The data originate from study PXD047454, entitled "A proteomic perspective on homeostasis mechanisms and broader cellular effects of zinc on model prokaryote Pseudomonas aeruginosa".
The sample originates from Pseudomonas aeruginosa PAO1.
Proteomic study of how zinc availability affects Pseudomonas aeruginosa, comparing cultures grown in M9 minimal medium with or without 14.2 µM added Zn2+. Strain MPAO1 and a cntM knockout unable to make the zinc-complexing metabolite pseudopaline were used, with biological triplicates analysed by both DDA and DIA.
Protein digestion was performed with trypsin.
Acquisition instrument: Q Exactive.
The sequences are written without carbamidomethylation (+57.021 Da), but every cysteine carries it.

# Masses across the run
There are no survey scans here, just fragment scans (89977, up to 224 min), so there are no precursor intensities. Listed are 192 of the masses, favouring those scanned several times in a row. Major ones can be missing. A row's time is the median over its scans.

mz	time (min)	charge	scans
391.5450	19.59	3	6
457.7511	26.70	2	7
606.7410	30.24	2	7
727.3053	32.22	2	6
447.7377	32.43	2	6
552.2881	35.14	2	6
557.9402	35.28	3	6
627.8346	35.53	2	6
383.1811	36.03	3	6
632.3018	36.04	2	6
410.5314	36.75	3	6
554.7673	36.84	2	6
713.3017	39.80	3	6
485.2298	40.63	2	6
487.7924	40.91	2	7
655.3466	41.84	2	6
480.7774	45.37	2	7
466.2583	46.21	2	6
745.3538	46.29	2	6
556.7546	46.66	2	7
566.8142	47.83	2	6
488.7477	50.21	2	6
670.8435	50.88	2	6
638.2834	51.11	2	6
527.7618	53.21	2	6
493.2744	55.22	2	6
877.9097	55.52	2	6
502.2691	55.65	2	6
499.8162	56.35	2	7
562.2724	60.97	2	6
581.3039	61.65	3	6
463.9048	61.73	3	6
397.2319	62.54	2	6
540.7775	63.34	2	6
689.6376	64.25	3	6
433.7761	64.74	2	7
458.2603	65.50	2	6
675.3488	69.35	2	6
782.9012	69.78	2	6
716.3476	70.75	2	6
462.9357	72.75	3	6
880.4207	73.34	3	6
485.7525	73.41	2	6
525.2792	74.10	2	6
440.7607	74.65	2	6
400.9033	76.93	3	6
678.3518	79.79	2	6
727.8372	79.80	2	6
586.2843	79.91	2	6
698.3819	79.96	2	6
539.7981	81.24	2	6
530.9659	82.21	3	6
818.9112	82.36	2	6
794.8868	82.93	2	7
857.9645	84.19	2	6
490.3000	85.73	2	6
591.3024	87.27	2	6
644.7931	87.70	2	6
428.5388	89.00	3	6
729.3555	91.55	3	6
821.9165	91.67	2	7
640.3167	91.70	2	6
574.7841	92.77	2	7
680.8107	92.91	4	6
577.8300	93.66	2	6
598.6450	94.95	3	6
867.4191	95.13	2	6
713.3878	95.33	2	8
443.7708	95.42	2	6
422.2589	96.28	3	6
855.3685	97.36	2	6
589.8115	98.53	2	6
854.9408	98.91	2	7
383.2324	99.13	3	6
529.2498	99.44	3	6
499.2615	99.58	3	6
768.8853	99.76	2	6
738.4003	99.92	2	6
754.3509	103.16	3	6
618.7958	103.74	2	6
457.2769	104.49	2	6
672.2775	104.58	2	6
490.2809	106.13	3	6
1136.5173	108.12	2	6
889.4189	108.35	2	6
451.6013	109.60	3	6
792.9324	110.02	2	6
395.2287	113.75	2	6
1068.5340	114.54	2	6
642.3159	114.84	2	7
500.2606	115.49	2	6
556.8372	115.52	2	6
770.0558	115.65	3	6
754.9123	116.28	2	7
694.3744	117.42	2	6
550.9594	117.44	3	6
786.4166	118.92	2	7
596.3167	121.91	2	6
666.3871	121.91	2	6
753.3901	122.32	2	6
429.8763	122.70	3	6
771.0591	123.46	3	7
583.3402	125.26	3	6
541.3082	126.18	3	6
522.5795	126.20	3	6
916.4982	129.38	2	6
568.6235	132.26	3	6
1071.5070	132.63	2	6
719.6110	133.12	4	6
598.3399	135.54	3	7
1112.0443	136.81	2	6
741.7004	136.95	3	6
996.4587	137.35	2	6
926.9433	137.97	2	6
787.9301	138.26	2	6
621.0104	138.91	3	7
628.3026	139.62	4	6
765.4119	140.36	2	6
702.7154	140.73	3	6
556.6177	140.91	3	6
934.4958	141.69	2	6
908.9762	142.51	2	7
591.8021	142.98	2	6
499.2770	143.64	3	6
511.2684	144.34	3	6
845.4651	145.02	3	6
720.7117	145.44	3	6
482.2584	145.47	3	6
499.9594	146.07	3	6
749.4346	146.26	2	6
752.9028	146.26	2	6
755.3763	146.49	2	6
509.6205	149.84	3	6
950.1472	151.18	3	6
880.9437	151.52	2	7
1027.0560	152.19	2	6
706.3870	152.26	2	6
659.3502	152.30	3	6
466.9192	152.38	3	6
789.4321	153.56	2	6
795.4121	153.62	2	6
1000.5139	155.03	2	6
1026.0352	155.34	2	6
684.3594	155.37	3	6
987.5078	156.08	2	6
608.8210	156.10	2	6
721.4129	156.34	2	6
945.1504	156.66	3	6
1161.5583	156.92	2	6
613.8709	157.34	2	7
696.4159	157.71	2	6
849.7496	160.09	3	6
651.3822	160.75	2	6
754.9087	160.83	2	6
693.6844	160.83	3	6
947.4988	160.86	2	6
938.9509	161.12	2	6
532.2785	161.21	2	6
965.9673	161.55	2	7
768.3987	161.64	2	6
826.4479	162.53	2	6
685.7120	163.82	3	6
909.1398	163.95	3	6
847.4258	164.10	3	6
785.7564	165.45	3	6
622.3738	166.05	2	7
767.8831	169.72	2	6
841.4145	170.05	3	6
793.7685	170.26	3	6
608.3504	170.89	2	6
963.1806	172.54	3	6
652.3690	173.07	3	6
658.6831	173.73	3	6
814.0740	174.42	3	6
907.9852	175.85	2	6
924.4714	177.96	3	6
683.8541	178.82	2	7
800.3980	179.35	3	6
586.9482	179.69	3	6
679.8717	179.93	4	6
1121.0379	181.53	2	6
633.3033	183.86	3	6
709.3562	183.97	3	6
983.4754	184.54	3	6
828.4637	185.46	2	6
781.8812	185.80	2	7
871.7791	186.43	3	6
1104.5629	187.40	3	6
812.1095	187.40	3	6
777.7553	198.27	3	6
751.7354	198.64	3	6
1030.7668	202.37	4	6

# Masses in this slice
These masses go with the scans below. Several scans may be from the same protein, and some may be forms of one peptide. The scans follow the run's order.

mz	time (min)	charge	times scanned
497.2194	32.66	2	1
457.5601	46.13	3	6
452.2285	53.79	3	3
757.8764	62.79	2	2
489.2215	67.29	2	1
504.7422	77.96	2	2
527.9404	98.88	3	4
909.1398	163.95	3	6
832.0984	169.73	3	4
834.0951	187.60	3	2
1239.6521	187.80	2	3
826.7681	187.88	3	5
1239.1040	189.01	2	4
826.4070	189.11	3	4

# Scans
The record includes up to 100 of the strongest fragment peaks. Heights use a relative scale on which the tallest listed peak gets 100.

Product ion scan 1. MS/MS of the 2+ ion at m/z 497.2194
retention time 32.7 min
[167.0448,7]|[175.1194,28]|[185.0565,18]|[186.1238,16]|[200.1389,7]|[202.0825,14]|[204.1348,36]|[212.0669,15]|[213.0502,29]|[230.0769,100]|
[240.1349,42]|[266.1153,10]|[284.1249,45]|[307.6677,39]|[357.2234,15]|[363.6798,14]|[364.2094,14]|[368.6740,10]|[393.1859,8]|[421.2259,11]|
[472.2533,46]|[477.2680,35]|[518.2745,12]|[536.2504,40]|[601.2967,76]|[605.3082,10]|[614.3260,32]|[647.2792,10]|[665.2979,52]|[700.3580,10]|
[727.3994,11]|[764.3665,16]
Proposed peptide: DNVEDM(+15.99)VR
Probability: 0.99
From: Formyltetrahydrofolate deformylase (purU1, Q9HW87)
What each peak is:
175.1194 y1 +R
421.2259 y3 +M(+15.99)V
536.2504 y4 +D
665.2979 y5 +E
764.3665 y6 +V
230.0769 b2 +DN
357.2234 y3-CH4SO
472.2533 y4-CH4SO
601.2967 y5-CH4SO
647.2792 y5-H2O
212.0669 b2-H2O
213.0502 b2-NH3
202.0825 a2

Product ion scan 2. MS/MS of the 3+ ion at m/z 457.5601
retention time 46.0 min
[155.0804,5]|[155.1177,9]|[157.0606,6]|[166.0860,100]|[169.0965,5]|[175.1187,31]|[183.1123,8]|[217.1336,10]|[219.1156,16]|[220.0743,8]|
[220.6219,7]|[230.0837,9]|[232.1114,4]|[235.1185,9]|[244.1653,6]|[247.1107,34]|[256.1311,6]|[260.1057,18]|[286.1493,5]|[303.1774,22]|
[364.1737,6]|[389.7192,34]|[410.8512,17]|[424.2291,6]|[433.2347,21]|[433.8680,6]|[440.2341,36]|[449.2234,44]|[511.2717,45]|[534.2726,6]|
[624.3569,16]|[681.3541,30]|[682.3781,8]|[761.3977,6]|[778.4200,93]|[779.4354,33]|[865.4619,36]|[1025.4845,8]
Proposed peptide: VM(+15.99)VCSPGLAHQR
Probability: 0.99
From: Arginine deiminase (arcA, P13981)
What each peak is:
175.1187 y1 +R
303.1774 y2 +Q
440.2341 y3 +H
220.6219 y3++
511.2717 y4 +A
624.3569 y5 +L
389.7192 y7++ +PG
865.4619 y8 +S
433.2347 y8++
1025.4845 y9 +C
247.1107 b2 +VM(+15.99)
286.1493 y2-NH3
761.3977 y7-NH3
424.2291 y8-H2O++
183.1123 b2-CH4SO
219.1156 a2
155.0804 int PG
232.1114 int VC-CO
260.1057 int VC

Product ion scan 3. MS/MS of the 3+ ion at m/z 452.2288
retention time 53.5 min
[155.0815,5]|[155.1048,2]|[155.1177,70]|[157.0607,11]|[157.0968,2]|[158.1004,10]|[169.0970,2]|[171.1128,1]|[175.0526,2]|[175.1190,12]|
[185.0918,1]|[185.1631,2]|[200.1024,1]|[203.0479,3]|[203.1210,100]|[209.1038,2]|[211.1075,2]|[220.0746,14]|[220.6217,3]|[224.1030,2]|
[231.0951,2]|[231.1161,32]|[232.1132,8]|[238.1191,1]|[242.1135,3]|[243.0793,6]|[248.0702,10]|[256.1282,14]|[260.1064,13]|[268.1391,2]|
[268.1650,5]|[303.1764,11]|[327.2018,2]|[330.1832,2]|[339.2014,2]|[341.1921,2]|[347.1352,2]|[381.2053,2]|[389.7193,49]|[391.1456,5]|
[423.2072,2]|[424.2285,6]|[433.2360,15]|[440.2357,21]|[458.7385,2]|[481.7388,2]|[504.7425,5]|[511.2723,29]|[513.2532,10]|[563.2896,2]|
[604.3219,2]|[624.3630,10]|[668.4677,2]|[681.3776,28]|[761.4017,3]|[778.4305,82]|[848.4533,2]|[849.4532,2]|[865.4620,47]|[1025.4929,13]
Against scan 2, the neutral mass is about 15.99 Da lighter. Shared peaks include that scan's y3, y3++, y4, y5, y7++, y8, y8++ and y9. Shifted by that mass: scan 2's b2 to 231.1161.
Proposed peptide: VMVCSPGLAHQR
Probability: 0.99
From: Arginine deiminase (arcA, P13981)
What each peak is:
175.1190 y1 +R
303.1764 y2 +Q
440.2357 y3 +H
220.6217 y3++
511.2723 y4 +A
624.3630 y5 +L
681.3776 y6 +G
341.1921 y6++
778.4305 y7 +P
389.7193 y7++
865.4620 y8 +S
433.2360 y8++
1025.4929 y9 +C
513.2532 y9++
231.1161 b2 +VM
330.1832 b3 +V
423.2072 y3-NH3
761.4017 y7-NH3
381.2053 y7-NH3++
424.2285 y8-H2O++
203.1210 a2
155.0815 int PG
157.0968 int SP-CO
171.1128 int GL
185.0918 int SP
209.1038 int AH
220.0746 int CS-CO
224.1030 int SPG-H2O
232.1132 int VC-CO
242.1135 int SPG
248.0702 int CS
260.1064 int VC
268.1650 int PGL
339.2014 int PGLA
347.1352 int VCS
391.1456 int MVC
604.3219 int PGLAHQ

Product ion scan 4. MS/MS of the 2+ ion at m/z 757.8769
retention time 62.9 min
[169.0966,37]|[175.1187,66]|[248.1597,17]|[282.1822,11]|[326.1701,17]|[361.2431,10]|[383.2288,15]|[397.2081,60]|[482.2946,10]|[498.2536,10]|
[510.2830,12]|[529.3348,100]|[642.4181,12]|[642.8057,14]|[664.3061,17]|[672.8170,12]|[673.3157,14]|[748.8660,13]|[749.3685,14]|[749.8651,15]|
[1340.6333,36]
Proposed peptide: no confident match

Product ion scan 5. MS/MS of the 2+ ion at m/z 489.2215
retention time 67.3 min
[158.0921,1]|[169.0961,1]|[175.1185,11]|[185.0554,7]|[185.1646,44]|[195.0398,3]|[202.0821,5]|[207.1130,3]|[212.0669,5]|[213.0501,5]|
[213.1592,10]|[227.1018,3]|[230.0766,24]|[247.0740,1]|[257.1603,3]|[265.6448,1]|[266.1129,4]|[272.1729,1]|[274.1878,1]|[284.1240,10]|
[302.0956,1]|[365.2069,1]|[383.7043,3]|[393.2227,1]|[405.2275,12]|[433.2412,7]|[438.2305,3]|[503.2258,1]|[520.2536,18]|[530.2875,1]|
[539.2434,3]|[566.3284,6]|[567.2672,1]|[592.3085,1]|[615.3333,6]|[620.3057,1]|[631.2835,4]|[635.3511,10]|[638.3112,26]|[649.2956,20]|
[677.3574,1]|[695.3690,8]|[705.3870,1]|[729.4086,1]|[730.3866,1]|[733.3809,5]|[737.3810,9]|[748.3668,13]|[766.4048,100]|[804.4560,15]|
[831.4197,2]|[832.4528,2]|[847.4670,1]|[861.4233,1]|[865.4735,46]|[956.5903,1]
Compared with scan 1, the neutral mass is about 16.00 Da lighter. Shared peaks include scan 1's b2 and y1. Shifted by that mass: that scan's y3 to 405.2275, y4 to 520.2536, y5 to 649.2956, y6 to 748.3668.
Proposed peptide: DNVEDMVR
Probability: 0.99
From: Formyltetrahydrofolate deformylase (purU1, Q9HW87)
What each peak is:
175.1185 y1 +R
274.1878 y2 +V
405.2275 y3 +M
520.2536 y4 +D
649.2956 y5 +E
748.3668 y6 +V
230.0766 b2 +DN
158.0921 y1-NH3
257.1603 y2-NH3
503.2258 y4-NH3
631.2835 y5-H2O
212.0669 b2-H2O
213.0501 b2-NH3
202.0821 a2

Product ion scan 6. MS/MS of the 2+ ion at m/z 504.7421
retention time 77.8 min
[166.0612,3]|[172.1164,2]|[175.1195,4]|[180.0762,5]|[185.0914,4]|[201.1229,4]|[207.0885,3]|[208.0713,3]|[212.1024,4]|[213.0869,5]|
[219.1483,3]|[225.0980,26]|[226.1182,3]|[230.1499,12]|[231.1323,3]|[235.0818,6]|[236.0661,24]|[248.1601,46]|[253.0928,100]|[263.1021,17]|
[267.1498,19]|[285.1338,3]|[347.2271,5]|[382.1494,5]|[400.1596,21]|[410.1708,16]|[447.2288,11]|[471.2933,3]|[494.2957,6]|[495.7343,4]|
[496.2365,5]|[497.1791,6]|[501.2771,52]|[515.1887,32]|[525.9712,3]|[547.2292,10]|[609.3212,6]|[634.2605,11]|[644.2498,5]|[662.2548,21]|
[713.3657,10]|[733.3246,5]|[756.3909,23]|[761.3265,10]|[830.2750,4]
Proposed peptide: DHFDFVTK
Probability: 0.99
From: Arginine deiminase (arcA, P13981)
What each peak is:
248.1601 y2 +TK
347.2271 y3 +V
494.2957 y4 +F
609.3212 y5 +D
756.3909 y6 +F
447.2288 y7++ +H
253.0928 b2 +DH
400.1596 b3 +F
515.1887 b4 +D
662.2548 b5 +F
761.3265 b6 +V
230.1499 y2-H2O
231.1323 y2-NH3
235.0818 b2-H2O
382.1494 b3-H2O
497.1791 b4-H2O
644.2498 b5-H2O
225.0980 a2
634.2605 a5
733.3246 a6
495.7343 parent-H2O++
201.1229 int VT
263.1021 int FD
285.1338 int HF
410.1708 int FDF
547.2292 int HFDF

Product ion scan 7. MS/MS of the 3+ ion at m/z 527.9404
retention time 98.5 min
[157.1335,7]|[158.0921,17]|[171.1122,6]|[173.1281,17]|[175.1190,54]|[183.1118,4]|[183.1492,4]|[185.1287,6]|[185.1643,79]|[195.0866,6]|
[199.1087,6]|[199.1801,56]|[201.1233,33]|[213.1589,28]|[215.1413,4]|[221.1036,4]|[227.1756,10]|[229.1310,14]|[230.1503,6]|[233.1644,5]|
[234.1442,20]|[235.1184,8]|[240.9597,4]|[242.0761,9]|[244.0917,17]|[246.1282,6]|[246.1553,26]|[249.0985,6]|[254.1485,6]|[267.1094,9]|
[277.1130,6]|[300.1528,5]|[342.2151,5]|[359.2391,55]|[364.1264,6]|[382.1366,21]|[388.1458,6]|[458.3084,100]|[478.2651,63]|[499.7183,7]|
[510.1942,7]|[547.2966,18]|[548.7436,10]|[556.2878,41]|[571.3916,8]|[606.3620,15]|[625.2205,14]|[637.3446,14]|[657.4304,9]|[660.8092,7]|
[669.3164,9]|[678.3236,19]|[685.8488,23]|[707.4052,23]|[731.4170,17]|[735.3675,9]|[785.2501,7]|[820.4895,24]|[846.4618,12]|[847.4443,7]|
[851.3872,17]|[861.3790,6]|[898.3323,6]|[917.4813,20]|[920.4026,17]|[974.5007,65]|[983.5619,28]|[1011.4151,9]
Proposed peptide: LIDEHGADCIVLAR
Probability: 0.99
From: Formyltetrahydrofolate deformylase (purU1, Q9HW87)
What each peak is:
175.1190 y1 +R
246.1553 y2 +A
359.2391 y3 +L
458.3084 y4 +V
571.3916 y5 +I
731.4170 y6 +C
846.4618 y7 +D
917.4813 y8 +A
974.5007 y9 +G
556.2878 y10++ +H
678.3236 y12++ +DE
227.1756 b2 +LI
851.3872 b8
1011.4151 b9 +C
158.0921 y1-NH3
229.1310 y2-NH3
342.2151 y3-NH3
669.3164 y12-H2O++
199.1801 a2
157.1335 int LA-CO
185.1287 int LA
195.0866 int HG
244.0917 int GAD
249.0985 int EH-H2O
267.1094 int EH
364.1264 int DEH-H2O
382.1366 int DEH
Probable co-eluting peptide: IVGSDQYLTKPFSK, 3+, precursor 528.29. Ions: b2 213.1589, y2 234.1442, y4 478.2651, y5 606.3620, y6 707.4052, y7 820.4895

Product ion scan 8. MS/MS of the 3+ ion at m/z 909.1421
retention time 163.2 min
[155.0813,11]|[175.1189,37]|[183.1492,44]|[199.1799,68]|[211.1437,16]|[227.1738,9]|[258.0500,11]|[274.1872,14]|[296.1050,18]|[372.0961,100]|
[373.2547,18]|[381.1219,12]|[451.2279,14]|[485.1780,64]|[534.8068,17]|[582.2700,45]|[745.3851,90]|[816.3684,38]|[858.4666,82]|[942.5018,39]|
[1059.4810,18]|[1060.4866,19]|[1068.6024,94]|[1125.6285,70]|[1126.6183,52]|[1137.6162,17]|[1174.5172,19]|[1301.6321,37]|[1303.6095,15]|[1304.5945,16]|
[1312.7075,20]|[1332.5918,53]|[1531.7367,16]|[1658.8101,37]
Proposed peptide: LIGATSHYVTEELDAGPIIEQDVVR
Probability: 0.90
From: Formyltetrahydrofolate deformylase (purU1, Q9HW87)
What each peak is:
175.1189 y1 +R
274.1872 y2 +V
373.2547 y3 +V
745.3851 y6 +EQD
858.4666 y7 +I
1068.6024 y9 +PI
534.8068 y9++
1125.6285 y10 +G
227.1738 b2 +LI
942.5018 b9
1301.6321 b12 +TEE
199.1799 a2
155.0813 int GP
183.1492 int PI-CO
211.1437 int PI

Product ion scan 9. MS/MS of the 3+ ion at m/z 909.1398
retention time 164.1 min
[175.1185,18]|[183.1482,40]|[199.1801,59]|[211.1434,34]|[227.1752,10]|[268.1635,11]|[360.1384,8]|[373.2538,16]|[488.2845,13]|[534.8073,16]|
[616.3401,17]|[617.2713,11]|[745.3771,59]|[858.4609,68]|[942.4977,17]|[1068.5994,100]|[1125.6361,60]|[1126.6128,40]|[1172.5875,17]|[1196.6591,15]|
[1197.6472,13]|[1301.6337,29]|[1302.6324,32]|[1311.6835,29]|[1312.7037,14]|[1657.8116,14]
The same precursor as scan 8. Recurring here: scan 8's b12, y1, y3, y6, y7, y9, y9++ and y10.
Proposed peptide: LIGATSHYVTEELDAGPIIEQDVVR
Probability: 0.99
From: Formyltetrahydrofolate deformylase (purU1, Q9HW87)
What each peak is:
175.1185 y1 +R
373.2538 y3 +VV
488.2845 y4 +D
616.3401 y5 +Q
745.3771 y6 +E
858.4609 y7 +I
1068.5994 y9 +PI
534.8073 y9++
1125.6361 y10 +G
1196.6591 y11 +A
1311.6835 y12 +D
227.1752 b2 +LI
942.4977 b9
1172.5875 b11 +TE
1301.6337 b12 +E
1657.8116 b16
199.1801 a2
183.1482 int PI-CO
211.1434 int PI
268.1635 int GPI
360.1384 int TEE
1302.6324 b12 13C

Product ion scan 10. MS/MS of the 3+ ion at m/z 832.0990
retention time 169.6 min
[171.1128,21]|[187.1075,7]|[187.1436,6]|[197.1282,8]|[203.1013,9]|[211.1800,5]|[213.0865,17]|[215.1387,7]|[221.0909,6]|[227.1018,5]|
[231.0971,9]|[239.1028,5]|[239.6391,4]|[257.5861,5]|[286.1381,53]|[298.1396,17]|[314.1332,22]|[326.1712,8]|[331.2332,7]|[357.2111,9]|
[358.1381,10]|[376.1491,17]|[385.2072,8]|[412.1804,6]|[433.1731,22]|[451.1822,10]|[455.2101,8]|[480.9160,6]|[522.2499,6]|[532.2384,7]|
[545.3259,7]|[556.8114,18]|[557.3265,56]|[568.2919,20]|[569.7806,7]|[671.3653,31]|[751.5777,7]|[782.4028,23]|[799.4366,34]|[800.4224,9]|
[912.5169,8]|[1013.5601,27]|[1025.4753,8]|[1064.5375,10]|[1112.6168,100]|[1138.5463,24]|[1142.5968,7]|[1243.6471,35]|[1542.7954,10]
Proposed peptide: GIDVLEM(+15.99)HNLLTETIQNPEALK
Probability: 0.99
From: Arginine deiminase (arcA, P13981)
What each peak is:
331.2332 y3 +ALK
557.3265 y5 +PE
671.3653 y6 +N
799.4366 y7 +Q
912.5169 y8 +I
1013.5601 y9 +T
1142.5968 y10 +E
1243.6471 y11 +T
171.1128 b2 +GI
286.1381 b3 +D
385.2072 b4 +V
1025.4753 b9
1138.5463 b10 +L
569.7806 b10++
782.4028 y7-NH3
357.2111 a4
187.1436 int LT-CO
197.1282 int LT-H2O
203.1013 int TE-CO
213.0865 int TE-H2O
215.1387 int LT
227.1018 int PE
231.0971 int TE
298.1396 int PEA
412.1804 int NPEA

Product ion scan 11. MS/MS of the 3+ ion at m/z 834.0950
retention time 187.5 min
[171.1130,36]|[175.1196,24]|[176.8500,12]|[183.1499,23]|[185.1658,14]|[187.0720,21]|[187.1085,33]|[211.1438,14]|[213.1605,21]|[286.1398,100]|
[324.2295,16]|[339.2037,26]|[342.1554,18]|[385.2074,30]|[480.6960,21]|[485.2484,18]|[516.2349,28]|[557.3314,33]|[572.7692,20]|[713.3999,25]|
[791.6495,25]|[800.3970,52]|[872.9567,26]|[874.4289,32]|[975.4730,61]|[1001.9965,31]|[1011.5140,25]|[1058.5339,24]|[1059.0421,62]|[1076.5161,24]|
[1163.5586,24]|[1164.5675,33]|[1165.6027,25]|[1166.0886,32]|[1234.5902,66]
Proposed peptide: GIDVLEMHNLLTETIQNPEALK + a sodium ion in place of a proton (+21.982 Da) (site open)
Probability: 0.40
Alternative assignments: another sequence or form (confidence 0.60)
From: Arginine deiminase (arcA, P13981), if the peptide is right
What each peak is:
557.3314 y5
1001.9965 y17++
1058.5339 y18++ +L
1165.6027 y20++ +DV
171.1130 b2 +GI
286.1398 b3 +D
385.2074 b4 +V
516.2349 b9++
572.7692 b10++ +L
1076.5161 b19-H2O++

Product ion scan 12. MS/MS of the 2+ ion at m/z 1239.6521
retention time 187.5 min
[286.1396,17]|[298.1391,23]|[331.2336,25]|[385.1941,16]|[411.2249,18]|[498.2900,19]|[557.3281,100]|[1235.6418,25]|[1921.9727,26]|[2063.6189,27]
Relative to scan 10, this peptide measures about 15.99 Da lighter. Recurring here: scan 10's b3, y3 and y5.
Proposed peptide: GIDVLEMHNLLTETIQNPEALK
Probability: 0.60
Alternative assignments: another sequence or form (confidence 0.40)
From: Arginine deiminase (arcA, P13981), if the peptide is right
What each peak is:
331.2336 y3 +ALK
557.3281 y5 +PE
286.1396 b3 +GID
498.2900 b5 +VL
1235.6418 b11
1921.9727 b17
298.1391 int PEA
411.2249 int PEAL

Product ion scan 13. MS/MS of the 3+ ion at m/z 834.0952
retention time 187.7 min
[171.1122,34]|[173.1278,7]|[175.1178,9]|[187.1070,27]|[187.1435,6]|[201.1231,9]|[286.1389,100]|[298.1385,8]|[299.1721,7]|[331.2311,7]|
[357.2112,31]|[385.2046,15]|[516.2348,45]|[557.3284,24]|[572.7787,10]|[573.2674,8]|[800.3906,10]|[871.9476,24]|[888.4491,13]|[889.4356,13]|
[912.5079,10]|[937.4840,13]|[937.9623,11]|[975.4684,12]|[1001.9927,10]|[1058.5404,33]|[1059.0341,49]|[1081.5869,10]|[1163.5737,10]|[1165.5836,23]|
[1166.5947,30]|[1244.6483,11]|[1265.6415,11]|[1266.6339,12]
Proposed peptide: GIDVLEMHNLLTETIQNPEALK with a sodium ion in place of a proton (+21.982 Da); the site is not settled
Probability: 0.40
Alternative assignments: another sequence or form (confidence 0.60)
From: Arginine deiminase (arcA, P13981), if the peptide is right
What each peak is:
331.2311 y3 +ALK
557.3284 y5 +PE
912.5079 y8 +IQN
1265.6415 y11 +TE(+21.98)T
871.9476 y15++
937.4840 y16++ +M
1001.9927 y17++ +E
1058.5404 y18++ +L
1165.5836 y20++ +DV
171.1122 b2 +GI
286.1389 b3 +D
385.2046 b4 +V
357.2112 a4
298.1385 int PEA
1059.0341 y18++ 13C
1266.6339 y11 13C

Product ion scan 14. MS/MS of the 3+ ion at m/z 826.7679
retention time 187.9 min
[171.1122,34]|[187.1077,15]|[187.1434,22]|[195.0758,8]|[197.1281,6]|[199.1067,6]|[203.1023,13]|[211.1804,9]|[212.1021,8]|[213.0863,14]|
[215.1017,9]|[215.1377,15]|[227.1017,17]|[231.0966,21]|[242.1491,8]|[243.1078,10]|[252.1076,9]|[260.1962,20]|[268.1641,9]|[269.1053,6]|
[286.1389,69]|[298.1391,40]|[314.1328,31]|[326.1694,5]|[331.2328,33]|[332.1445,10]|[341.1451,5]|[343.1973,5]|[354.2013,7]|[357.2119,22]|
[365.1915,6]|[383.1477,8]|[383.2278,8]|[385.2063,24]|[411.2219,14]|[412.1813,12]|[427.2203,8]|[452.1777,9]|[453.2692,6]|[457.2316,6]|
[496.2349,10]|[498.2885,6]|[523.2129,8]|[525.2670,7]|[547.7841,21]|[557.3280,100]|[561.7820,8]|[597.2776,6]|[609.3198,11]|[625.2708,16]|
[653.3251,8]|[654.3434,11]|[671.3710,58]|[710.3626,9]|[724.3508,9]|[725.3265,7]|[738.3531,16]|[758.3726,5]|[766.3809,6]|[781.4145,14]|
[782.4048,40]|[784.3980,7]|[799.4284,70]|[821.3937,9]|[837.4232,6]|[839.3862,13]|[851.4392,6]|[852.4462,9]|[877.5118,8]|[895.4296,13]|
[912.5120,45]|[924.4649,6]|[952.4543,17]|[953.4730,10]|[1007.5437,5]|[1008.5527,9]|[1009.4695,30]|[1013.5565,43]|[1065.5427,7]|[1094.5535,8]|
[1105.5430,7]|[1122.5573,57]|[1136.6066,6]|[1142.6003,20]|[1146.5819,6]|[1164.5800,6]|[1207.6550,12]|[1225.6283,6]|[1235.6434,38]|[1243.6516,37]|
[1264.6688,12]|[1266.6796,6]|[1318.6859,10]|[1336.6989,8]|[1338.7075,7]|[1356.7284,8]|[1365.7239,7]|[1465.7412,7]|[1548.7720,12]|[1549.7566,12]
Against scan 10, this peptide measures about 15.99 Da lighter. Recurring here: that scan's y3, y5, y6, y7, y8, y9, y10 and y11. Moved by the same mass, divided by the ion's charge: that scan's b9 to 1009.4695, b10 to 1122.5573, b10++ to 561.7820.
Proposed peptide: GIDVLEMHNLLTETIQNPEALK
Probability: 0.99
From: Arginine deiminase (arcA, P13981)
What each peak is:
260.1962 y2 +LK
331.2328 y3 +A
557.3280 y5 +PE
671.3710 y6 +N
799.4284 y7 +Q
912.5120 y8 +I
1013.5565 y9 +T
1142.6003 y10 +E
1243.6516 y11 +T
1356.7284 y12 +L
171.1122 b2 +GI
286.1389 b3 +D
385.2063 b4 +V
498.2885 b5 +L
758.3726 b7 +EM
895.4296 b8 +H
1009.4695 b9 +N
1122.5573 b10 +L
561.7820 b10++
1235.6434 b11 +L
1336.6989 b12 +T
1465.7412 b13 +E
654.3434 y6-NH3
781.4145 y7-H2O
782.4048 y7-NH3
1225.6283 y11-H2O
852.4462 y15-NH3++
609.3198 b6-H2O
496.2349 b9-H2O++
1318.6859 b12-H2O
1548.7720 b14-H2O
1549.7566 b14-NH3
357.2119 a4
187.1077 int DV-CO
187.1434 int LT-CO
197.1281 int LT-H2O
199.1067 int PE-CO
203.1023 int TE-CO
212.1021 int NP
213.0863 int TE-H2O
215.1017 int DV
215.1377 int LT
227.1017 int PE
231.0966 int TE
242.1491 int IQ
243.1078 int QN
252.1076 int HN
269.1053 int MH
298.1391 int PEA
314.1328 int TET-H2O
332.1445 int TET
341.1451 int NPE
343.1973 int TIQ
365.1915 int HNL
383.1477 int MHN
411.2219 int PEAL
412.1813 int NPEA

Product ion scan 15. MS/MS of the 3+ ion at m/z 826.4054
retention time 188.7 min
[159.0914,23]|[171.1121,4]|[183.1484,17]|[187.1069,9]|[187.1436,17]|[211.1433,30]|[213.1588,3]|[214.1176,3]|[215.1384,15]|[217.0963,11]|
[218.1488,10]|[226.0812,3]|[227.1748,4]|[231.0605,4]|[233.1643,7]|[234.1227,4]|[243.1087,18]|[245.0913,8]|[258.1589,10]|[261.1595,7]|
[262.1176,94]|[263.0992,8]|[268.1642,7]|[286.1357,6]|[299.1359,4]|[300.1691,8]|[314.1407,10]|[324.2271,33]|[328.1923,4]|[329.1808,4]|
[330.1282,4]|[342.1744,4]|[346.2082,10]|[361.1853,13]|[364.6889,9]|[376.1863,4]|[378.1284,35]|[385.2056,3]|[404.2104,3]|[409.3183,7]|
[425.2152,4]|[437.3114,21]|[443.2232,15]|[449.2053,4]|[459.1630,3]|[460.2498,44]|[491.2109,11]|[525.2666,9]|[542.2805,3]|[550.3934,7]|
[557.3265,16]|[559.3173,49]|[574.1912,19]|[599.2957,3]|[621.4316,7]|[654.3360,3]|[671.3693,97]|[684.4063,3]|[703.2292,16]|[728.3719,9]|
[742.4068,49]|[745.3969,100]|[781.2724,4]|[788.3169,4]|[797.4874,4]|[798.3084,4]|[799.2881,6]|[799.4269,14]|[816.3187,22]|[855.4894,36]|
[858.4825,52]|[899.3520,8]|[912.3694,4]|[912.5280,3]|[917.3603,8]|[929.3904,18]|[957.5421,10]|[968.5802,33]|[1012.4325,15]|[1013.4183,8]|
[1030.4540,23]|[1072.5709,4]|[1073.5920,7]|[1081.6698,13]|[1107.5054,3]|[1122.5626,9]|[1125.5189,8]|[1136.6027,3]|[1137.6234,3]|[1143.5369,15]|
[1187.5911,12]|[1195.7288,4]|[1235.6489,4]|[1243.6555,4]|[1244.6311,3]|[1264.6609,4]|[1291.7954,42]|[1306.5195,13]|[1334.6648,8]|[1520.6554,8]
Proposed peptide: LTPSNCDELLFDDVIWVNQAK
Probability: 0.99
From: Arginine deiminase (arcA, P13981)
What each peak is:
218.1488 y2 +AK
346.2082 y3 +Q
460.2498 y4 +N
559.3173 y5 +V
745.3969 y6 +W
858.4825 y7 +I
957.5421 y8 +V
1072.5709 y9 +D
1187.5911 y10 +D
1334.6648 y11 +F
215.1384 b2 +LT
788.3169 b7
917.3603 b8 +E
1030.4540 b9 +L
1143.5369 b10 +L
1520.6554 b13 +FDD
329.1808 y3-NH3
443.2232 y4-NH3
728.3719 y6-NH3
364.6889 y6-NH3++
899.3520 b8-H2O
1012.4325 b9-H2O
1013.4183 b9-NH3
1125.5189 b10-H2O
187.1436 a2
299.1359 int PSN
330.1282 int DDV
342.1744 int VNQ
376.1863 int LFD
378.1284 int FDD
459.1630 int PSNC
491.2109 int LFDD
574.1912 int PSNCD
703.2292 int PSNCDE
159.0914 W immonium
Probable co-eluting peptide: GIDVLEMHNLLTETIQNPEALK, 3+, precursor 826.77. Ions: b2 171.1121, b4 385.2056, y5 557.3265, y6 671.3693, y7 799.4269, b10 1122.5626, y11 1243.6555

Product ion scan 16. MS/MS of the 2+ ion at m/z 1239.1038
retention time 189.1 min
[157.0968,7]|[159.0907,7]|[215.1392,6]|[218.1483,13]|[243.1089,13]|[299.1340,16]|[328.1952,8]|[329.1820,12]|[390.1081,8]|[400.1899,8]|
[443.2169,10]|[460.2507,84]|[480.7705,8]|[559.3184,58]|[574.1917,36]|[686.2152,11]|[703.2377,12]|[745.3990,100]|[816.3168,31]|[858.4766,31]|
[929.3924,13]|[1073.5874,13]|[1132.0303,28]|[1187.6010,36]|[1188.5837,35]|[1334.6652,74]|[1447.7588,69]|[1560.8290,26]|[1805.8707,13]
Same neutral mass as scan 15, at another charge and at about the same time. Shared peaks include scan 15's b2, y2, y4, y5, y6, y7, y10 and y11.
Proposed peptide: LTPSNCDELLFDDVIWVNQAK
Probability: 0.99
From: Arginine deiminase (arcA, P13981)
What each peak is:
218.1483 y2 +AK
460.2507 y4 +NQ
559.3184 y5 +V
745.3990 y6 +W
858.4766 y7 +I
1187.6010 y10 +DDV
1334.6652 y11 +F
1447.7588 y12 +L
1560.8290 y13 +L
1132.0303 y19++
215.1392 b2 +LT
328.1952 y3-H2O
329.1820 y3-NH3
443.2169 y4-NH3
243.1089 int NQ
299.1340 int PSN
390.1081 int NCD
574.1917 int PSNCD
159.0907 W immonium

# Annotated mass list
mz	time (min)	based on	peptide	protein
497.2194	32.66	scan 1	DNVEDM(+15.99)VR	purU1
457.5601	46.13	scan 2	VM(+15.99)VCSPGLAHQR	arcA
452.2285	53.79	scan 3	VMVCSPGLAHQR	arcA
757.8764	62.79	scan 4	unknown	-
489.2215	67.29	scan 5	DNVEDMVR	purU1
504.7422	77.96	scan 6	DHFDFVTK	arcA
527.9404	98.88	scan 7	LIDEHGADCIVLAR	purU1
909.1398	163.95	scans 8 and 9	LIGATSHYVTEELDAGPIIEQDVVR	purU1
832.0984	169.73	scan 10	GIDVLEM(+15.99)HNLLTETIQNPEALK	arcA
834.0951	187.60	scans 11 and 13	GIDVLEMHNLLTETIQNPEALK with a sodium ion in place of a proton (+21.982 Da); the site is not settled (only a guess)	arcA, if the peptide is right
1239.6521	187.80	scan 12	GIDVLEMHNLLTETIQNPEALK (uncertain)	arcA, if the peptide is right
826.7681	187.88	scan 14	GIDVLEMHNLLTETIQNPEALK	arcA
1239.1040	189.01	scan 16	LTPSNCDELLFDDVIWVNQAK	arcA
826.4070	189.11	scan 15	LTPSNCDELLFDDVIWVNQAK	arcA

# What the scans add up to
- Scans 1, 5, 7, 8 and 9: 3 peptides of Formyltetrahydrofolate deformylase (purU1, Q9HW87). These scans cover residues 157-170, 214-238 and 243-250 of its 283 residues.
- Scans 2, 3, 6, 10, 14, 15 and 16: 4 peptides of Arginine deiminase (arcA, P13981). These scans cover residues 20-52, 54-61 and 66-87 of its 418 residues. Scans 11, 12 and 13 may belong here too.